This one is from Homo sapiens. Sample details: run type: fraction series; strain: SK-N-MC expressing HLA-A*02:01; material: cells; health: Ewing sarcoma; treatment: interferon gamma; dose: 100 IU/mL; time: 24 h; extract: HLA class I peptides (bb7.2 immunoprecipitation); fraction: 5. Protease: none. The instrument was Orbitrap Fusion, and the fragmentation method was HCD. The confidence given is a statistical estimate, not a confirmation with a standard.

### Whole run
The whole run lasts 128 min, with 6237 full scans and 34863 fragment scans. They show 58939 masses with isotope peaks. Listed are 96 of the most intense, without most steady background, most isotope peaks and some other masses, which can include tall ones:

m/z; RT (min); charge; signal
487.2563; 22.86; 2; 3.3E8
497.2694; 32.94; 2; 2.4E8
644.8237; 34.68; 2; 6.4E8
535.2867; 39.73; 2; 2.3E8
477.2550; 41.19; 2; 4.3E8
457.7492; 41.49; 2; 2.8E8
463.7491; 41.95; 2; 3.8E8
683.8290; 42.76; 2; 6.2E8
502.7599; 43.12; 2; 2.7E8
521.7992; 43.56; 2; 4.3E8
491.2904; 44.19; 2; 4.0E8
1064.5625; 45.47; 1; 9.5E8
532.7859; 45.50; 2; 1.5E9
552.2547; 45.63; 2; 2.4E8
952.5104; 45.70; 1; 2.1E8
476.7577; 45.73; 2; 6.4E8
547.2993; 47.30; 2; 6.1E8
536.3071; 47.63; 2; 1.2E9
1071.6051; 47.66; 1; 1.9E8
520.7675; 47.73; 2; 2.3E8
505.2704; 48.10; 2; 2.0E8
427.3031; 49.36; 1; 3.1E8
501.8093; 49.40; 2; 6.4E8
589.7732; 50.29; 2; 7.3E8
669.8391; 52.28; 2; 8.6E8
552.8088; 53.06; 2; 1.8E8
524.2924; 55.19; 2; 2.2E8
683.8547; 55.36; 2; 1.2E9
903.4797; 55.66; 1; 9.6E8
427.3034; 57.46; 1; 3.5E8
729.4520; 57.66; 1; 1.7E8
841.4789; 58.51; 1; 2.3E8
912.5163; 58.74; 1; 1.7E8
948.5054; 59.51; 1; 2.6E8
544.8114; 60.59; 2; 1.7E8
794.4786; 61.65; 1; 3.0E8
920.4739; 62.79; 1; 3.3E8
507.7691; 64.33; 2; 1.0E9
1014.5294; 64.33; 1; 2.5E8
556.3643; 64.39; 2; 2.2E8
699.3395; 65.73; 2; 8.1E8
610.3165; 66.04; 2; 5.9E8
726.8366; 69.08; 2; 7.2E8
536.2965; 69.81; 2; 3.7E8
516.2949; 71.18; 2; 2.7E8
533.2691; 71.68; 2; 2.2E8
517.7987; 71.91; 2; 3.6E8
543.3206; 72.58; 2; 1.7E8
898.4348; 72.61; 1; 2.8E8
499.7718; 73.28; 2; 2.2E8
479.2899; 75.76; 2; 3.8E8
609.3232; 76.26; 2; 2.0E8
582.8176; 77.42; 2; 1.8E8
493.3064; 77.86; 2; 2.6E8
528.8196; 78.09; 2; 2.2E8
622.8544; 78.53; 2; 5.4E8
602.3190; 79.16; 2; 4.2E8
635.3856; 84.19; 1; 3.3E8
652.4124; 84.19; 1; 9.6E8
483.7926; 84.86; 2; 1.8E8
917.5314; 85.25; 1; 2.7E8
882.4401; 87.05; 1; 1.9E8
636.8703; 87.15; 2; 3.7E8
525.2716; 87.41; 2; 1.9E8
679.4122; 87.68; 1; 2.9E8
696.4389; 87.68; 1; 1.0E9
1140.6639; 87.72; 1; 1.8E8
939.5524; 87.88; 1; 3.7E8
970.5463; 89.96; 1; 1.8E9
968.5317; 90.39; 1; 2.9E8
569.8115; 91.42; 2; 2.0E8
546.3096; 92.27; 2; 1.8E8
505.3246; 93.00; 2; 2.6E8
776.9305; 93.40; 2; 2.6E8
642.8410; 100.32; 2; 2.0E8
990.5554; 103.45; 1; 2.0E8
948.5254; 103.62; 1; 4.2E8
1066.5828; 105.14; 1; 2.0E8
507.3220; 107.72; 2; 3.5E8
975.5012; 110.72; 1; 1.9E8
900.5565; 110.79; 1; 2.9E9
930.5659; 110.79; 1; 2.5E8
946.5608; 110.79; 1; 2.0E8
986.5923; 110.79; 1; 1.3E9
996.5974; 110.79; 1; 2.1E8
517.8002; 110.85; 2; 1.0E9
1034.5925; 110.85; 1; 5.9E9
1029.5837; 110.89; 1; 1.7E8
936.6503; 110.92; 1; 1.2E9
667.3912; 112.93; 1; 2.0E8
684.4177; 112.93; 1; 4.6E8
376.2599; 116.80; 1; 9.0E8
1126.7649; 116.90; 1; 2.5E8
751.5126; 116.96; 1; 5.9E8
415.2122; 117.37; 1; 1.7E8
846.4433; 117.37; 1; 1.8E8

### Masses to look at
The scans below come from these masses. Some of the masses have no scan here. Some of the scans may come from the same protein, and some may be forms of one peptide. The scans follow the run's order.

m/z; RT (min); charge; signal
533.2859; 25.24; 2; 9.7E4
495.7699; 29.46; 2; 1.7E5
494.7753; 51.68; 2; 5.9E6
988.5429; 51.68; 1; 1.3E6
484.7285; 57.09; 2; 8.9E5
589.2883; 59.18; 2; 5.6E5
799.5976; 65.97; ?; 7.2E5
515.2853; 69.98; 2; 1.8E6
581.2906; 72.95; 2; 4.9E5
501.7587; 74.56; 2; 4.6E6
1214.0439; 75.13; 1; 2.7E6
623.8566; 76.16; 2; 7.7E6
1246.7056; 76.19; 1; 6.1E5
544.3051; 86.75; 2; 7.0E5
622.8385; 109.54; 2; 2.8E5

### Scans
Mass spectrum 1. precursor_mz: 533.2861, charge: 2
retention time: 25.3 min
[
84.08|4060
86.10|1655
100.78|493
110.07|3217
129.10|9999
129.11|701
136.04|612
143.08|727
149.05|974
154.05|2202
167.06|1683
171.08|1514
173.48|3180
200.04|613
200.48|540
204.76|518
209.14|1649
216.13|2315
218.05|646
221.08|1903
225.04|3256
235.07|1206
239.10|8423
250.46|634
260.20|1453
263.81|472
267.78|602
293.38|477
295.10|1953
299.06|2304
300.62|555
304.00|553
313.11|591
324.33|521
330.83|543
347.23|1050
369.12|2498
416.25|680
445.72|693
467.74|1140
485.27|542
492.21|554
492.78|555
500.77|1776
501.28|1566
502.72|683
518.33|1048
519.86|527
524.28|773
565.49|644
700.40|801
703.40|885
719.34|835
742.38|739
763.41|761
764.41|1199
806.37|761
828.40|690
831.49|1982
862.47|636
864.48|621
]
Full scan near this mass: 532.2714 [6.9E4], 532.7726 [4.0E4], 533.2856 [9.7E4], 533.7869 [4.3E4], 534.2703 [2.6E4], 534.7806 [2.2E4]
Interpretation: SM[Oxidation]KENISKL
Posterior probability: 90%
Alternatives: nothing close
Source protein: Enhancer of mRNA-decapping protein 4 (EDC4, Q6P2E9)
Marked peaks: Imm-K-NH3 at 84.08; Imm-L/I at 86.10; b2-CH4SO at 171.08; b2 at 235.07; y2 at 260.20; y3 at 347.23; y7++ at 416.25; b8++ at 467.74; b4 at 492.21; precursor-CH4SO++ at 501.28; precursor-H2O++ at 524.28; y6 at 703.40; b6 at 719.34; b7-CH4SO at 742.38; b7 at 806.37; y7 at 831.49

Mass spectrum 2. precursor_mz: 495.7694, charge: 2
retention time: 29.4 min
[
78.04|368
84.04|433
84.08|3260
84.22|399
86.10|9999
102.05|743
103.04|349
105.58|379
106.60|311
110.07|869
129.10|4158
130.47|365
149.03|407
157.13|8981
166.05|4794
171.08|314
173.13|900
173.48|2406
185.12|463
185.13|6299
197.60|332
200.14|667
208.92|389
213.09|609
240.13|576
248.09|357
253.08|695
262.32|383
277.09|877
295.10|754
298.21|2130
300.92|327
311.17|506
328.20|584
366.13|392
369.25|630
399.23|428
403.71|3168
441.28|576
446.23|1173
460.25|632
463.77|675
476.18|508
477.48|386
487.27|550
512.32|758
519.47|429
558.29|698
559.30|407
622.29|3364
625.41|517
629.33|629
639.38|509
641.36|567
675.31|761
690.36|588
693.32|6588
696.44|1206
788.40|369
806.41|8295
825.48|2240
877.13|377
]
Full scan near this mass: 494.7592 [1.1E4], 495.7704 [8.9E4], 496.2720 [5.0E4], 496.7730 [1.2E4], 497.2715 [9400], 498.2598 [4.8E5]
Interpretation: ALLAKQAEM[Oxidation]
Posterior probability: 99%
Alternatives: nothing close
Source protein: UBX domain-containing protein 4 (UBXN4, Q92575)
Marked peaks: Imm-E-H2O at 84.04; Imm-K-NH3 at 84.08; Imm-L/I at 86.10; Imm-E at 102.05; a2 at 157.13; y1 at 166.05; b2 at 185.13; int(AK) at 200.14; y2-H2O at 277.09; y2 at 295.10; b3 at 298.21; int(AKQ) at 328.20; y3 at 366.13; b4 at 369.25; int(AKQA) at 399.23; y7++ at 403.71; int(LAKQ) at 441.28; y8++ at 460.25; precursor-CH4SO++ at 463.77; y4-H2O at 476.18; y5-CH4SO at 558.29; y5 at 622.29; b6 at 625.41; y6-CH4SO at 629.33; y6-H2O at 675.31; y6 at 693.32; b7 at 696.44; y7-H2O at 788.40; y7 at 806.41; b8 at 825.48

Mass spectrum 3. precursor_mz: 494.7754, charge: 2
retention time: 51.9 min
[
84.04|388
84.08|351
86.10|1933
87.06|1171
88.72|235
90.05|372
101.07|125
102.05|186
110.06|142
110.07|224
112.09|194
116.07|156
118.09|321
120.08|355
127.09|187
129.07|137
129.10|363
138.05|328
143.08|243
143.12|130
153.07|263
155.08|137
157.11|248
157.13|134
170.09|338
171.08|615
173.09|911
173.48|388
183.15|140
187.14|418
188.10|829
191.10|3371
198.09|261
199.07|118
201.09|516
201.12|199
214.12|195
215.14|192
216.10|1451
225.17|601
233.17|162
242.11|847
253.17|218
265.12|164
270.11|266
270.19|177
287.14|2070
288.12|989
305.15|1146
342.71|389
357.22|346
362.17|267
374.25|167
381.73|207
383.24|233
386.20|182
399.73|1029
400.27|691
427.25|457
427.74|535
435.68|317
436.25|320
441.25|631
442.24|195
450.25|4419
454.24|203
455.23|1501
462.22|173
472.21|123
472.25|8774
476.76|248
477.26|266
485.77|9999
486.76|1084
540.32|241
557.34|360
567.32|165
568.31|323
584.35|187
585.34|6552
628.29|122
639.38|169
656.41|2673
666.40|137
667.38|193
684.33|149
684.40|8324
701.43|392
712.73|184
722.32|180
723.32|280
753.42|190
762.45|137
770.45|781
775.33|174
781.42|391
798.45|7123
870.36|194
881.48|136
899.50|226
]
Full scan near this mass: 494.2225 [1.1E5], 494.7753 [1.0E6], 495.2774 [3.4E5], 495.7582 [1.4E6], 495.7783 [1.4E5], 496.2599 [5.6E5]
Interpretation: RLSDLVNTA
Posterior probability: 99%
Alternatives: nothing close
Source protein: Nuclear pore complex protein Nup133 (NUP133, Q8WUM0)
Marked peaks: Imm-L/I at 86.10; Imm-N at 87.06; y1 at 90.05; Imm-R-NH3 at 112.09; y2-H2O at 173.09; int(NT-CO) at 188.10; y2 at 191.10; int(NT-H2O) at 198.09; int(LS) at 201.12; int(VN) at 214.12; int(NT) at 216.10; b2-NH3 at 253.17; b2 at 270.19; y3-H2O at 287.14; y3-NH3 at 288.12; y3 at 305.15; b6++ at 342.71; b3 at 357.22; y4-H2O at 386.20; b7++ at 399.73; b8-H2O++ at 441.25; b8++ at 450.25; b4-H2O at 454.24; b4-NH3 at 455.23; b4 at 472.25; precursor-H2O++ at 485.77; a5 at 557.34; b5-H2O at 567.32; b5-NH3 at 568.31; b5 at 585.34; a6 at 656.41; b6-H2O at 666.40; b6-NH3 at 667.38; b6 at 684.40; a7 at 770.45; b7-NH3 at 781.42; b7 at 798.45; b8-H2O at 881.48; b8 at 899.50

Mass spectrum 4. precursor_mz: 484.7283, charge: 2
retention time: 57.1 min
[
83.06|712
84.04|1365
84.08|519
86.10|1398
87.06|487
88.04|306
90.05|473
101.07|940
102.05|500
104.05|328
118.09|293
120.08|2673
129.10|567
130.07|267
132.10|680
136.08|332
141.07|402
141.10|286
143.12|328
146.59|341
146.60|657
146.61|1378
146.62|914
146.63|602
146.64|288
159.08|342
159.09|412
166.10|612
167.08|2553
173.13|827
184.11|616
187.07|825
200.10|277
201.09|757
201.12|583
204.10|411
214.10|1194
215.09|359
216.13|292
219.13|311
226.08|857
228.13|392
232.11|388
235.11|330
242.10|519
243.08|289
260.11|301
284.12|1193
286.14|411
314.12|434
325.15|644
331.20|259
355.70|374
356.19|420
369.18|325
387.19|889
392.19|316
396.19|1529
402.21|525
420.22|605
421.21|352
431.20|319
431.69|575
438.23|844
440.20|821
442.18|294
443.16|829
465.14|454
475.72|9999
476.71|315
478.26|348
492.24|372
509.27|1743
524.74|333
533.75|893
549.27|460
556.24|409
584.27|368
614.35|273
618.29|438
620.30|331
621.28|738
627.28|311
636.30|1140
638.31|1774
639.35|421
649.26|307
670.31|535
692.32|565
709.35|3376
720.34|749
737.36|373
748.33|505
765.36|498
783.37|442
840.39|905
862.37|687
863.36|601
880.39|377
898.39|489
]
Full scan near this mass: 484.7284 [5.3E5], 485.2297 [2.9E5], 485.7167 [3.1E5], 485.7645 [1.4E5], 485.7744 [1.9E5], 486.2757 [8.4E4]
Interpretation: not identified

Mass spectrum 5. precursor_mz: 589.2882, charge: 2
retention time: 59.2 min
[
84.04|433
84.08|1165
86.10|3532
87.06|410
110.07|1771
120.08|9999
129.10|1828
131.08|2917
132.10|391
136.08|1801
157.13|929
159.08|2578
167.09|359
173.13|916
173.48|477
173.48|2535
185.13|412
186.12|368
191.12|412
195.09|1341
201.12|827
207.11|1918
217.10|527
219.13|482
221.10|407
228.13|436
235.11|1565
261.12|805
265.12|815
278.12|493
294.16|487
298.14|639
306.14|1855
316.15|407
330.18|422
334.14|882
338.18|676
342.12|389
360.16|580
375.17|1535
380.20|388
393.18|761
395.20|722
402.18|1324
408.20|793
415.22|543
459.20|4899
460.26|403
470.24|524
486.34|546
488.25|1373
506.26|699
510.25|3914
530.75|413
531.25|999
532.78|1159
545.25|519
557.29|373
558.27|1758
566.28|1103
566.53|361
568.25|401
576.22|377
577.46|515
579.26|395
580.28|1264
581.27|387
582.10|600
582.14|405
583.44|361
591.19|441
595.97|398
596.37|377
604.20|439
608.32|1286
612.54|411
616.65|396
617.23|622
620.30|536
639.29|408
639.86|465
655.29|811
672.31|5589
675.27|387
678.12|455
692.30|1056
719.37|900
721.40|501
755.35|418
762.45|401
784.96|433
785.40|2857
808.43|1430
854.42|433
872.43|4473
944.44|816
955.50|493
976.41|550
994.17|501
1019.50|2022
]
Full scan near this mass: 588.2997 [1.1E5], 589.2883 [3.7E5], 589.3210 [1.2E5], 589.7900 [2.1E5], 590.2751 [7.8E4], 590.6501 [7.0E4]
Interpretation: SAFSINVGHM[Oxidation]V
Posterior probability: 99%
Alternatives: nothing close
Source protein: Zinc finger protein 281 (ZNF281, Q9Y2X9)
Marked peaks: Imm-L/I at 86.10; Imm-N at 87.06; Imm-H at 110.07; Imm-F at 120.08; a2 at 131.08; b2 at 159.08; int(GH-CO) at 167.09; int(GH) at 195.09; y2-CH4SO at 201.12; int(FS-CO) at 207.11; int(FS-H2O) at 217.10; int(IN) at 228.13; int(FS) at 235.11; y2 at 265.12; int(VGH) at 294.16; b3 at 306.14; y3-CH4SO at 338.18; int(GHM[Oxidation]) at 342.12; b4-H2O at 375.17; b4 at 393.18; y4-CH4SO at 395.20; y3 at 402.18; int(NVGH) at 408.20; y4 at 459.20; b5-H2O at 488.25; b5 at 506.26; y9++ at 510.25; b10++ at 530.75; y5 at 558.27; precursor-H2O++ at 580.28; y6-CH4SO at 608.32; b6 at 620.30; y6-NH3 at 655.29; y6 at 672.31; b7 at 719.37; y7-CH4SO at 721.40; y7 at 785.40; y8-CH4SO at 808.43; y8-H2O at 854.42; y8 at 872.43; y9-CH4SO at 955.50; y9 at 1019.50

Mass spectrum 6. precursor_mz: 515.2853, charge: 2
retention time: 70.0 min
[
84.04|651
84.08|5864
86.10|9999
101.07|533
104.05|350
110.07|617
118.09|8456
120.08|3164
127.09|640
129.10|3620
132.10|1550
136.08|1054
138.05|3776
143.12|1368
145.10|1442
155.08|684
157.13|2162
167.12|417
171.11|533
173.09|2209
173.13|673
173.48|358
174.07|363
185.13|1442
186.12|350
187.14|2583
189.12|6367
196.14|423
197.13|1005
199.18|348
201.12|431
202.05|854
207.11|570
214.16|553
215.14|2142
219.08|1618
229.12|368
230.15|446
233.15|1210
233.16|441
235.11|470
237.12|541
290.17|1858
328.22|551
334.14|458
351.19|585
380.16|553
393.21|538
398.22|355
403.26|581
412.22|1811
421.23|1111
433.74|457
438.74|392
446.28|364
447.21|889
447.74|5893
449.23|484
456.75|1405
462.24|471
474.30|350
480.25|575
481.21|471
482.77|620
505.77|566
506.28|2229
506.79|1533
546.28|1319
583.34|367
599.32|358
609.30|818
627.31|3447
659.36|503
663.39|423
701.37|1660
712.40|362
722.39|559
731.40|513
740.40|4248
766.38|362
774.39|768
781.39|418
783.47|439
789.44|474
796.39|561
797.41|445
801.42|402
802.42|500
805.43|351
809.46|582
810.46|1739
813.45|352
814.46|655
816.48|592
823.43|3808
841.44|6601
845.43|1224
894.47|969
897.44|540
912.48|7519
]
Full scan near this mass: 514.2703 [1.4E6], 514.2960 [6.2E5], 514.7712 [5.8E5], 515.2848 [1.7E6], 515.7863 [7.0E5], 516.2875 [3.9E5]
Interpretation: KTYSFLTAV
Posterior probability: 99%
Alternatives: nothing close
Source protein: Nuclear pore complex protein Nup133 (NUP133, Q8WUM0)
Marked peaks: Imm-K-NH3 at 84.08; Imm-L/I at 86.10; y1 at 118.09; Imm-F at 120.08; Imm-Y at 136.08; int(TA-CO) at 145.10; int(TA-H2O) at 155.08; y2-H2O at 171.11; int(TA) at 173.09; int(LT-CO) at 187.14; y2 at 189.12; int(LT-H2O) at 197.13; int(SF-CO) at 207.11; int(LT) at 215.14; b2 at 230.15; int(SF) at 235.11; y3 at 290.17; b3 at 393.21; y4 at 403.26; b7-H2O++ at 412.22; b7++ at 421.23; b8-H2O++ at 447.74; b8++ at 456.75; b4-H2O at 462.24; b4 at 480.25; precursor-H2O++ at 506.28; a5 at 599.32; b5-H2O at 609.30; b5 at 627.31; a6 at 712.40; b6-H2O at 722.39; b6 at 740.40; a7 at 813.45; b7-H2O at 823.43; b7 at 841.44; b8-H2O at 894.47; b8 at 912.48

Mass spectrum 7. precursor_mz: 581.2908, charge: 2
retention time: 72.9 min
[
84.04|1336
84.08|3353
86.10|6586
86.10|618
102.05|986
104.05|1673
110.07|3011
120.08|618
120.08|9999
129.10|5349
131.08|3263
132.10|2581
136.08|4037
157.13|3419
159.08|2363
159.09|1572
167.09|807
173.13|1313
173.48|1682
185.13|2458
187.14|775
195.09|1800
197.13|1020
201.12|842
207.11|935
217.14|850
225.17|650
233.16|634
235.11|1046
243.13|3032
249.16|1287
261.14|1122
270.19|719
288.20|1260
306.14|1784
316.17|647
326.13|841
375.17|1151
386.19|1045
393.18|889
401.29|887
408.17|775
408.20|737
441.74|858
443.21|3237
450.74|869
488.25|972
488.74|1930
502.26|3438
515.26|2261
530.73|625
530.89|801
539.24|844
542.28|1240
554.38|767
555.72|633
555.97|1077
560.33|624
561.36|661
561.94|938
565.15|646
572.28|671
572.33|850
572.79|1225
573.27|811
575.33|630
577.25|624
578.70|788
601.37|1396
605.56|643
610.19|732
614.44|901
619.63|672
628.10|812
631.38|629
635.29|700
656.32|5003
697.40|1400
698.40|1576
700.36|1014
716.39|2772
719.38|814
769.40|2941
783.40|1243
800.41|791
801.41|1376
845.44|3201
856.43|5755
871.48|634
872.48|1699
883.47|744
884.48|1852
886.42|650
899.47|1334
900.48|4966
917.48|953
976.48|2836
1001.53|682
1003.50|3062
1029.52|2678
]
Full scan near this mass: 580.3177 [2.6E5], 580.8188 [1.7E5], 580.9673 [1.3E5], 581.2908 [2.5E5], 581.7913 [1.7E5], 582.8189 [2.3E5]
Compared with scan 5, this peptide measures about 15.99 Da lighter. Recurring here: scan 5's b2, b3, b4 and b7. Shifted by that mass: that scan's y3 to 386.19, y4 to 443.21, y5 to 542.28, y6 to 656.32, y7 to 769.40.
Interpretation: SAFSINVGHMV
Posterior probability: 99%
Alternatives: nothing close
Source protein: Zinc finger protein 281 (ZNF281, Q9Y2X9)
Marked peaks: Imm-L/I at 86.10; Imm-M at 104.05; Imm-H at 110.07; Imm-F at 120.08; a2 at 131.08; b2 at 159.08; b3 at 306.14; int(GHM) at 326.13; b4-H2O at 375.17; y3 at 386.19; b4 at 393.18; int(NVGH) at 408.20; y4 at 443.21; b5-H2O at 488.25; y9++ at 502.26; y5 at 542.28; precursor-H2O++ at 572.28; y6 at 656.32; b7 at 719.38; y7 at 769.40; y8 at 856.43; y9 at 1003.50

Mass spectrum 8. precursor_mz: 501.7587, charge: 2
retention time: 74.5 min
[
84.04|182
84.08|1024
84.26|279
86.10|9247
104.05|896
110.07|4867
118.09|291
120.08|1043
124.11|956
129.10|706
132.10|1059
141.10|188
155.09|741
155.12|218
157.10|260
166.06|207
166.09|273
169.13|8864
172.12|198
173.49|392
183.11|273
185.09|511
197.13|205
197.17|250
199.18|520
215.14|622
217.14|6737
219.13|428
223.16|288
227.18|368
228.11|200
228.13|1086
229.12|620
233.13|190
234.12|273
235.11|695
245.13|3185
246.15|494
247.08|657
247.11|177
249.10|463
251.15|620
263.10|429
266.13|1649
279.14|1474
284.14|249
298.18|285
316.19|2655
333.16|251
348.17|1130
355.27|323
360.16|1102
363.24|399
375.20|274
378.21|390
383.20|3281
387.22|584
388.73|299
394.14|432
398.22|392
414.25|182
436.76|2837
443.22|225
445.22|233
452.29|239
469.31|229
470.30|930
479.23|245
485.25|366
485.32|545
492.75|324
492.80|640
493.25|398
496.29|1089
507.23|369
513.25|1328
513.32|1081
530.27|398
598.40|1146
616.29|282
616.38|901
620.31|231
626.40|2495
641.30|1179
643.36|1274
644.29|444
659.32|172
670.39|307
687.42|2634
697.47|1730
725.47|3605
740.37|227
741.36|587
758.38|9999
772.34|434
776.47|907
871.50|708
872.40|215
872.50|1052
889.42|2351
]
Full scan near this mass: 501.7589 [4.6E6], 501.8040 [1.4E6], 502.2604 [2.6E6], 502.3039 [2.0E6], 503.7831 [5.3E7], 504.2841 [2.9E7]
Interpretation: LMDFIHQV
Posterior probability: 99%
Alternatives: nothing close
Source protein: Nuclear pore complex protein Nup133 (NUP133, Q8WUM0)
Marked peaks: Imm-Q-NH3 at 84.04; Imm-L/I at 86.10; Imm-M at 104.05; Imm-H at 110.07; y1 at 118.09; Imm-F at 120.08; a2 at 217.14; int(IH-CO) at 223.16; y2-H2O at 228.13; y2-NH3 at 229.12; int(DF-CO) at 235.11; b2 at 245.13; y2 at 246.15; int(MD) at 247.08; int(IH) at 251.15; int(DF) at 263.10; int(HQ) at 266.13; b3 at 360.16; y3 at 383.20; int(MDF) at 394.14; int(FIH) at 398.22; b7++ at 443.22; y7++ at 445.22; a4 at 479.23; precursor-H2O++ at 492.75; precursor-NH3++ at 493.25; y4 at 496.29; b4 at 507.23; int(DFIH) at 513.25; b5 at 620.31; y5 at 643.36; y6-H2O at 740.37; y6-NH3 at 741.36; y6 at 758.38; y7-NH3 at 872.40; y7 at 889.42
Likely co-fragmented peptide: KIINFAPSL (2+, m/z 501.80): y1 at 132.10; y2 at 219.13; y3 at 316.19; b3 at 355.27; y4 at 387.22; b4 at 469.31; b5 at 616.38; b6 at 687.42; b8 at 871.50

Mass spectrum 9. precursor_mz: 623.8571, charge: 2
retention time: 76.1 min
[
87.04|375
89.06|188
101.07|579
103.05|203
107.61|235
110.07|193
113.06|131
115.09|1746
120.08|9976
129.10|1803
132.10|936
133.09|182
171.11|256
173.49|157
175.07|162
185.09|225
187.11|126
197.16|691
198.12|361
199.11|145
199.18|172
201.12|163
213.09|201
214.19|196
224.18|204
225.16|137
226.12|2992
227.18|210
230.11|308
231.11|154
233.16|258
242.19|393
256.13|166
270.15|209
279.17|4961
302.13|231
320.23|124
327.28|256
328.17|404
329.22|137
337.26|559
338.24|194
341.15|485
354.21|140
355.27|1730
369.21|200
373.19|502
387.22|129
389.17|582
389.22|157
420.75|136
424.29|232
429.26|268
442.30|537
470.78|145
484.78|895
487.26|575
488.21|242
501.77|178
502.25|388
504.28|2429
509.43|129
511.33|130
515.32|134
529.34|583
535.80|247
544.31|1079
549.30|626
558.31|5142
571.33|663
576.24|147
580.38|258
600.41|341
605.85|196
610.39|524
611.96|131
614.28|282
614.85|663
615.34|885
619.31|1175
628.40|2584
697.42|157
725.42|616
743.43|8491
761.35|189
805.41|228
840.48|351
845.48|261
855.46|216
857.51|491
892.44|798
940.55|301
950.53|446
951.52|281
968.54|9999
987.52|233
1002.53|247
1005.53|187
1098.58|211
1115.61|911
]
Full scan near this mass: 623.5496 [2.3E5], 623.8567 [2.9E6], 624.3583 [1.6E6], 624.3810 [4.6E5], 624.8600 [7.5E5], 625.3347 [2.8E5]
Interpretation: KLISSVDPQFL
Posterior probability: 99%
Alternatives: nothing close
Source protein: Protein PBDC1 (PBDC1, Q9BVG4)
Marked peaks: Imm-Q at 101.07; Imm-F at 120.08; y1 at 132.10; int(SS) at 175.07; int(DP-CO) at 185.09; int(SV) at 187.11; int(PQ-CO) at 198.12; int(LI-CO) at 199.18; int(IS) at 201.12; int(DP) at 213.09; a2 at 214.19; b2-H2O at 224.18; b2-NH3 at 225.16; int(PQ) at 226.12; int(LI) at 227.18; b2 at 242.19; y2 at 279.17; int(SVD) at 302.13; a3 at 327.28; b3-H2O at 337.26; b3-NH3 at 338.24; int(DPQ) at 341.15; b3 at 355.27; int(PQF) at 373.19; int(ISSV) at 387.22; int(SSVD) at 389.17; y3-H2O at 389.22; b8++ at 420.75; b4-H2O at 424.29; b4 at 442.30; b9++ at 484.78; y4-NH3 at 487.26; int(DPQF) at 488.21; y4 at 504.28; b5-H2O at 511.33; b5 at 529.34; b10-H2O++ at 549.30; b10++ at 558.31; a6 at 600.41; b6-H2O at 610.39; precursor-H2O++ at 614.85; precursor-NH3++ at 615.34; y5 at 619.31; b6 at 628.40; b7-H2O at 725.42; b7 at 743.43; y7 at 805.41; b8 at 840.48; y8 at 892.44; a9 at 940.55; b9-H2O at 950.53; b9-NH3 at 951.52; b9 at 968.54; y9-H2O at 987.52; y9 at 1005.53; b10-NH3 at 1098.58; b10 at 1115.61

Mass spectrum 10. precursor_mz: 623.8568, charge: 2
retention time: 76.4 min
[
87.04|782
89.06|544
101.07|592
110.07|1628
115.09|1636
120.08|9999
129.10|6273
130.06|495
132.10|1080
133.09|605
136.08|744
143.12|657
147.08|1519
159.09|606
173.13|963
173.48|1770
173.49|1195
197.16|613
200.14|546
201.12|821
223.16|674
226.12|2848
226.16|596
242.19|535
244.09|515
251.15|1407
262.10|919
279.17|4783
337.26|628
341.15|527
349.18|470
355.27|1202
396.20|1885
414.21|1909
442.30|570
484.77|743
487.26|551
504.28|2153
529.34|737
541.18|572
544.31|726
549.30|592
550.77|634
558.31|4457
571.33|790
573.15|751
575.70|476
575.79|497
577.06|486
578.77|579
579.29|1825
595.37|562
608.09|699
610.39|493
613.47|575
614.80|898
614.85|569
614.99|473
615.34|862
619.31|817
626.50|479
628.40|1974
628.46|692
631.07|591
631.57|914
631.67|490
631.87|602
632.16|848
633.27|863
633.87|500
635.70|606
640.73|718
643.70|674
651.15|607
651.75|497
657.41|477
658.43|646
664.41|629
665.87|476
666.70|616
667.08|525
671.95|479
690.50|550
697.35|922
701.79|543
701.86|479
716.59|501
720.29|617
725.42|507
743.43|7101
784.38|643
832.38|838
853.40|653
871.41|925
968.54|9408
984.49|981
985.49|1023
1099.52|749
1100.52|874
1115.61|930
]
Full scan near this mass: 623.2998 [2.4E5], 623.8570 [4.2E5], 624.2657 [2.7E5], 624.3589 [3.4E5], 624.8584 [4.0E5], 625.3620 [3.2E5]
The same precursor as scan 9 and at about the same time. The peaks in common include scan 9's b9, b9++, b10, b10++, y1, y2, y4 and y5.
Interpretation: KLISSVDPQFL
Posterior probability: 99%
Alternatives: nothing close
Source protein: Protein PBDC1 (PBDC1, Q9BVG4)
Marked peaks: Imm-Q at 101.07; Imm-F at 120.08; y1 at 132.10; int(IS-CO) at 173.13; int(IS) at 201.12; int(PQ) at 226.12; b2 at 242.19; y2 at 279.17; b3-H2O at 337.26; int(DPQ) at 341.15; b3 at 355.27; b4 at 442.30; b9++ at 484.77; y4-NH3 at 487.26; y4 at 504.28; b5 at 529.34; b10-H2O++ at 549.30; b10++ at 558.31; b6-H2O at 610.39; precursor-H2O++ at 614.85; precursor-NH3++ at 615.34; y5 at 619.31; b6 at 628.40; b7-H2O at 725.42; b7 at 743.43; b9 at 968.54; b10 at 1115.61

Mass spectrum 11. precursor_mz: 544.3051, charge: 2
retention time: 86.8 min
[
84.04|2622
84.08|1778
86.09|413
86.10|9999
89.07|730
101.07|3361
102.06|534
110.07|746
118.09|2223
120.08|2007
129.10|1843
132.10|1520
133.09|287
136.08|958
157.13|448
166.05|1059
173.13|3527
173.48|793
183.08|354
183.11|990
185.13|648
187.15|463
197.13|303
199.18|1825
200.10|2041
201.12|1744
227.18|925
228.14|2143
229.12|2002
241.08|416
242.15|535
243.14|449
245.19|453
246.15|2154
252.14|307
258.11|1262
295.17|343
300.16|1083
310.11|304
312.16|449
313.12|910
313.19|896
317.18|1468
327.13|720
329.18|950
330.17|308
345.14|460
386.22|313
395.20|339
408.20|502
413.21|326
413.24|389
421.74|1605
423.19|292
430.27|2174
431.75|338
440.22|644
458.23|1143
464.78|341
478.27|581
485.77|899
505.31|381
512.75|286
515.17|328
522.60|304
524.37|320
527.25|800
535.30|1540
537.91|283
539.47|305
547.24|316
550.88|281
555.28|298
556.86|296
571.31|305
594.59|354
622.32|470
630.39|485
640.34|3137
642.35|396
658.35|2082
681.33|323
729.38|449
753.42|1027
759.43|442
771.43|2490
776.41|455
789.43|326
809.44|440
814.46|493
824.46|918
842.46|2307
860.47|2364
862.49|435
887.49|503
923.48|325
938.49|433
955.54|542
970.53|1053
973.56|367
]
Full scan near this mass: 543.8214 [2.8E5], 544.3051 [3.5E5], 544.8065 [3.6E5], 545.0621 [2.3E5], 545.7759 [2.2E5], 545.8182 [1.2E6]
Interpretation: SLQESILAQV
Posterior probability: 99%
Alternatives: nothing close
Source protein: Enhancer of mRNA-decapping protein 4 (EDC4, Q6P2E9)
Marked peaks: Imm-E-H2O at 84.04; Imm-L/I at 86.10; Imm-Q at 101.07; Imm-E at 102.06; y1 at 118.09; int(LA-CO) at 157.13; a2 at 173.13; b2-H2O at 183.11; int(LA) at 185.13; int(AQ) at 200.10; b2 at 201.12; y2-H2O at 228.14; y2-NH3 at 229.12; int(LQ) at 242.15; y2 at 246.15; int(QE) at 258.11; y3-NH3 at 300.16; b3-NH3 at 312.16; int(LAQ) at 313.19; y3 at 317.18; int(QES-H2O) at 327.13; b3 at 329.18; int(ESI) at 330.17; int(QES) at 345.14; y4-NH3 at 413.24; y4 at 430.27; b4-H2O at 440.22; b4 at 458.23; b5-H2O at 527.25; y6 at 630.39; b6-H2O at 640.34; b6 at 658.35; b7-H2O at 753.42; y7 at 759.43; b7 at 771.43; b8-H2O at 824.46; b8 at 842.46; y8 at 887.49; b9 at 970.53
Likely co-fragmented peptide: LLADRSWLL (2+, m/z 543.82): y1 at 132.10; b2 at 227.18; y2 at 245.19; y6 at 789.43; y7 at 860.47; b8 at 955.54; y8 at 973.56

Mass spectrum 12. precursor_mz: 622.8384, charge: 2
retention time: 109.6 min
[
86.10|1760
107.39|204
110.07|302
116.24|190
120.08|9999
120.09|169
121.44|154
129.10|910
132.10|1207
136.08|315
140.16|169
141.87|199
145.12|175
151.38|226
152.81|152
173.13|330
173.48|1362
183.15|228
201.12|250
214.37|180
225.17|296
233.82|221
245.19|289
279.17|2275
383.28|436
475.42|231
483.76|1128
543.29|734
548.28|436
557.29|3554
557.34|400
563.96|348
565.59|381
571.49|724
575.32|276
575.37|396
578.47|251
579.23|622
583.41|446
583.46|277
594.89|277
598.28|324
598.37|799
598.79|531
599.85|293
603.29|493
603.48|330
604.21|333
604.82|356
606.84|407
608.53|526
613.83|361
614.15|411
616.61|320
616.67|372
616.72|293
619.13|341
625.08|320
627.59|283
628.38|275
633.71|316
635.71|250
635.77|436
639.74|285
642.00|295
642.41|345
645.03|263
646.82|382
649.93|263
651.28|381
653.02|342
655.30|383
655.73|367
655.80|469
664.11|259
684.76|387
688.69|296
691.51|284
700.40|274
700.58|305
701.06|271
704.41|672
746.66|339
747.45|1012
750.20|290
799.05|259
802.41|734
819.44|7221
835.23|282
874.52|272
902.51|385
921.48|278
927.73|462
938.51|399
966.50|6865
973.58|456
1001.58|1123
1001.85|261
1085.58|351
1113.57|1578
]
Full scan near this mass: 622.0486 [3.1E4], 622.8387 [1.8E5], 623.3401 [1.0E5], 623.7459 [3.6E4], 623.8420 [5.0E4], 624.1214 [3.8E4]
Interpretation: RLLSSFDFFL
Posterior probability: 95%
Alternatives: nothing close
Source protein: Ribosomal L1 domain-containing protein 1 (RSL1D1, O76021)
Marked peaks: Imm-L/I at 86.10; Imm-F at 120.08; y1 at 132.10; int(LS-CO) at 173.13; int(LS) at 201.12; y2 at 279.17; b3 at 383.28; b8++ at 483.76; b9-H2O++ at 548.28; b9++ at 557.29; b5 at 557.34; precursor-H2O++ at 613.83; b6 at 704.41; b7-NH3 at 802.41; b7 at 819.44; a8 at 938.51; b8 at 966.50; a9 at 1085.58; b9 at 1113.57

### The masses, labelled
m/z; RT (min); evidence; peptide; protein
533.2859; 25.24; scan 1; SM[Oxidation]KENISKL; EDC4
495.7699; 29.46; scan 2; ALLAKQAEM[Oxidation]; UBXN4
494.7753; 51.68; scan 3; RLSDLVNTA; NUP133
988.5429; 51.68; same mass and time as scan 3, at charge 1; RLSDLVNTA; NUP133
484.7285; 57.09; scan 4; no label; -
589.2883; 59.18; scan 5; SAFSINVGHM[Oxidation]V; ZNF281
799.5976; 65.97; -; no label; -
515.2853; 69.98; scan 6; KTYSFLTAV; NUP133
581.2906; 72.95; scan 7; SAFSINVGHMV; ZNF281
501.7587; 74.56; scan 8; LMDFIHQV; NUP133
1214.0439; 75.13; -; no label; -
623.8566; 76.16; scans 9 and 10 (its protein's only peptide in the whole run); KLISSVDPQFL; PBDC1 (rests on one peptide)
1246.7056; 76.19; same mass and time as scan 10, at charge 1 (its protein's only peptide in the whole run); KLISSVDPQFL; PBDC1 (rests on one peptide)
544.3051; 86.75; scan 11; SLQESILAQV; EDC4
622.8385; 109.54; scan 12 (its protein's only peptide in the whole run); RLLSSFDFFL; RSL1D1 (rests on one peptide)

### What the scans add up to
- Scans 1 and 11: 2 peptides of Enhancer of mRNA-decapping protein 4 (EDC4, Q6P2E9). These scans cover residues 1080-1088 and 1210-1219 of its 1401 residues.
- Scans 3, 6 and 8: 3 peptides of Nuclear pore complex protein Nup133 (NUP133, Q8WUM0). These scans cover residues 207-215, 611-618 and 659-667 of its 1156 residues.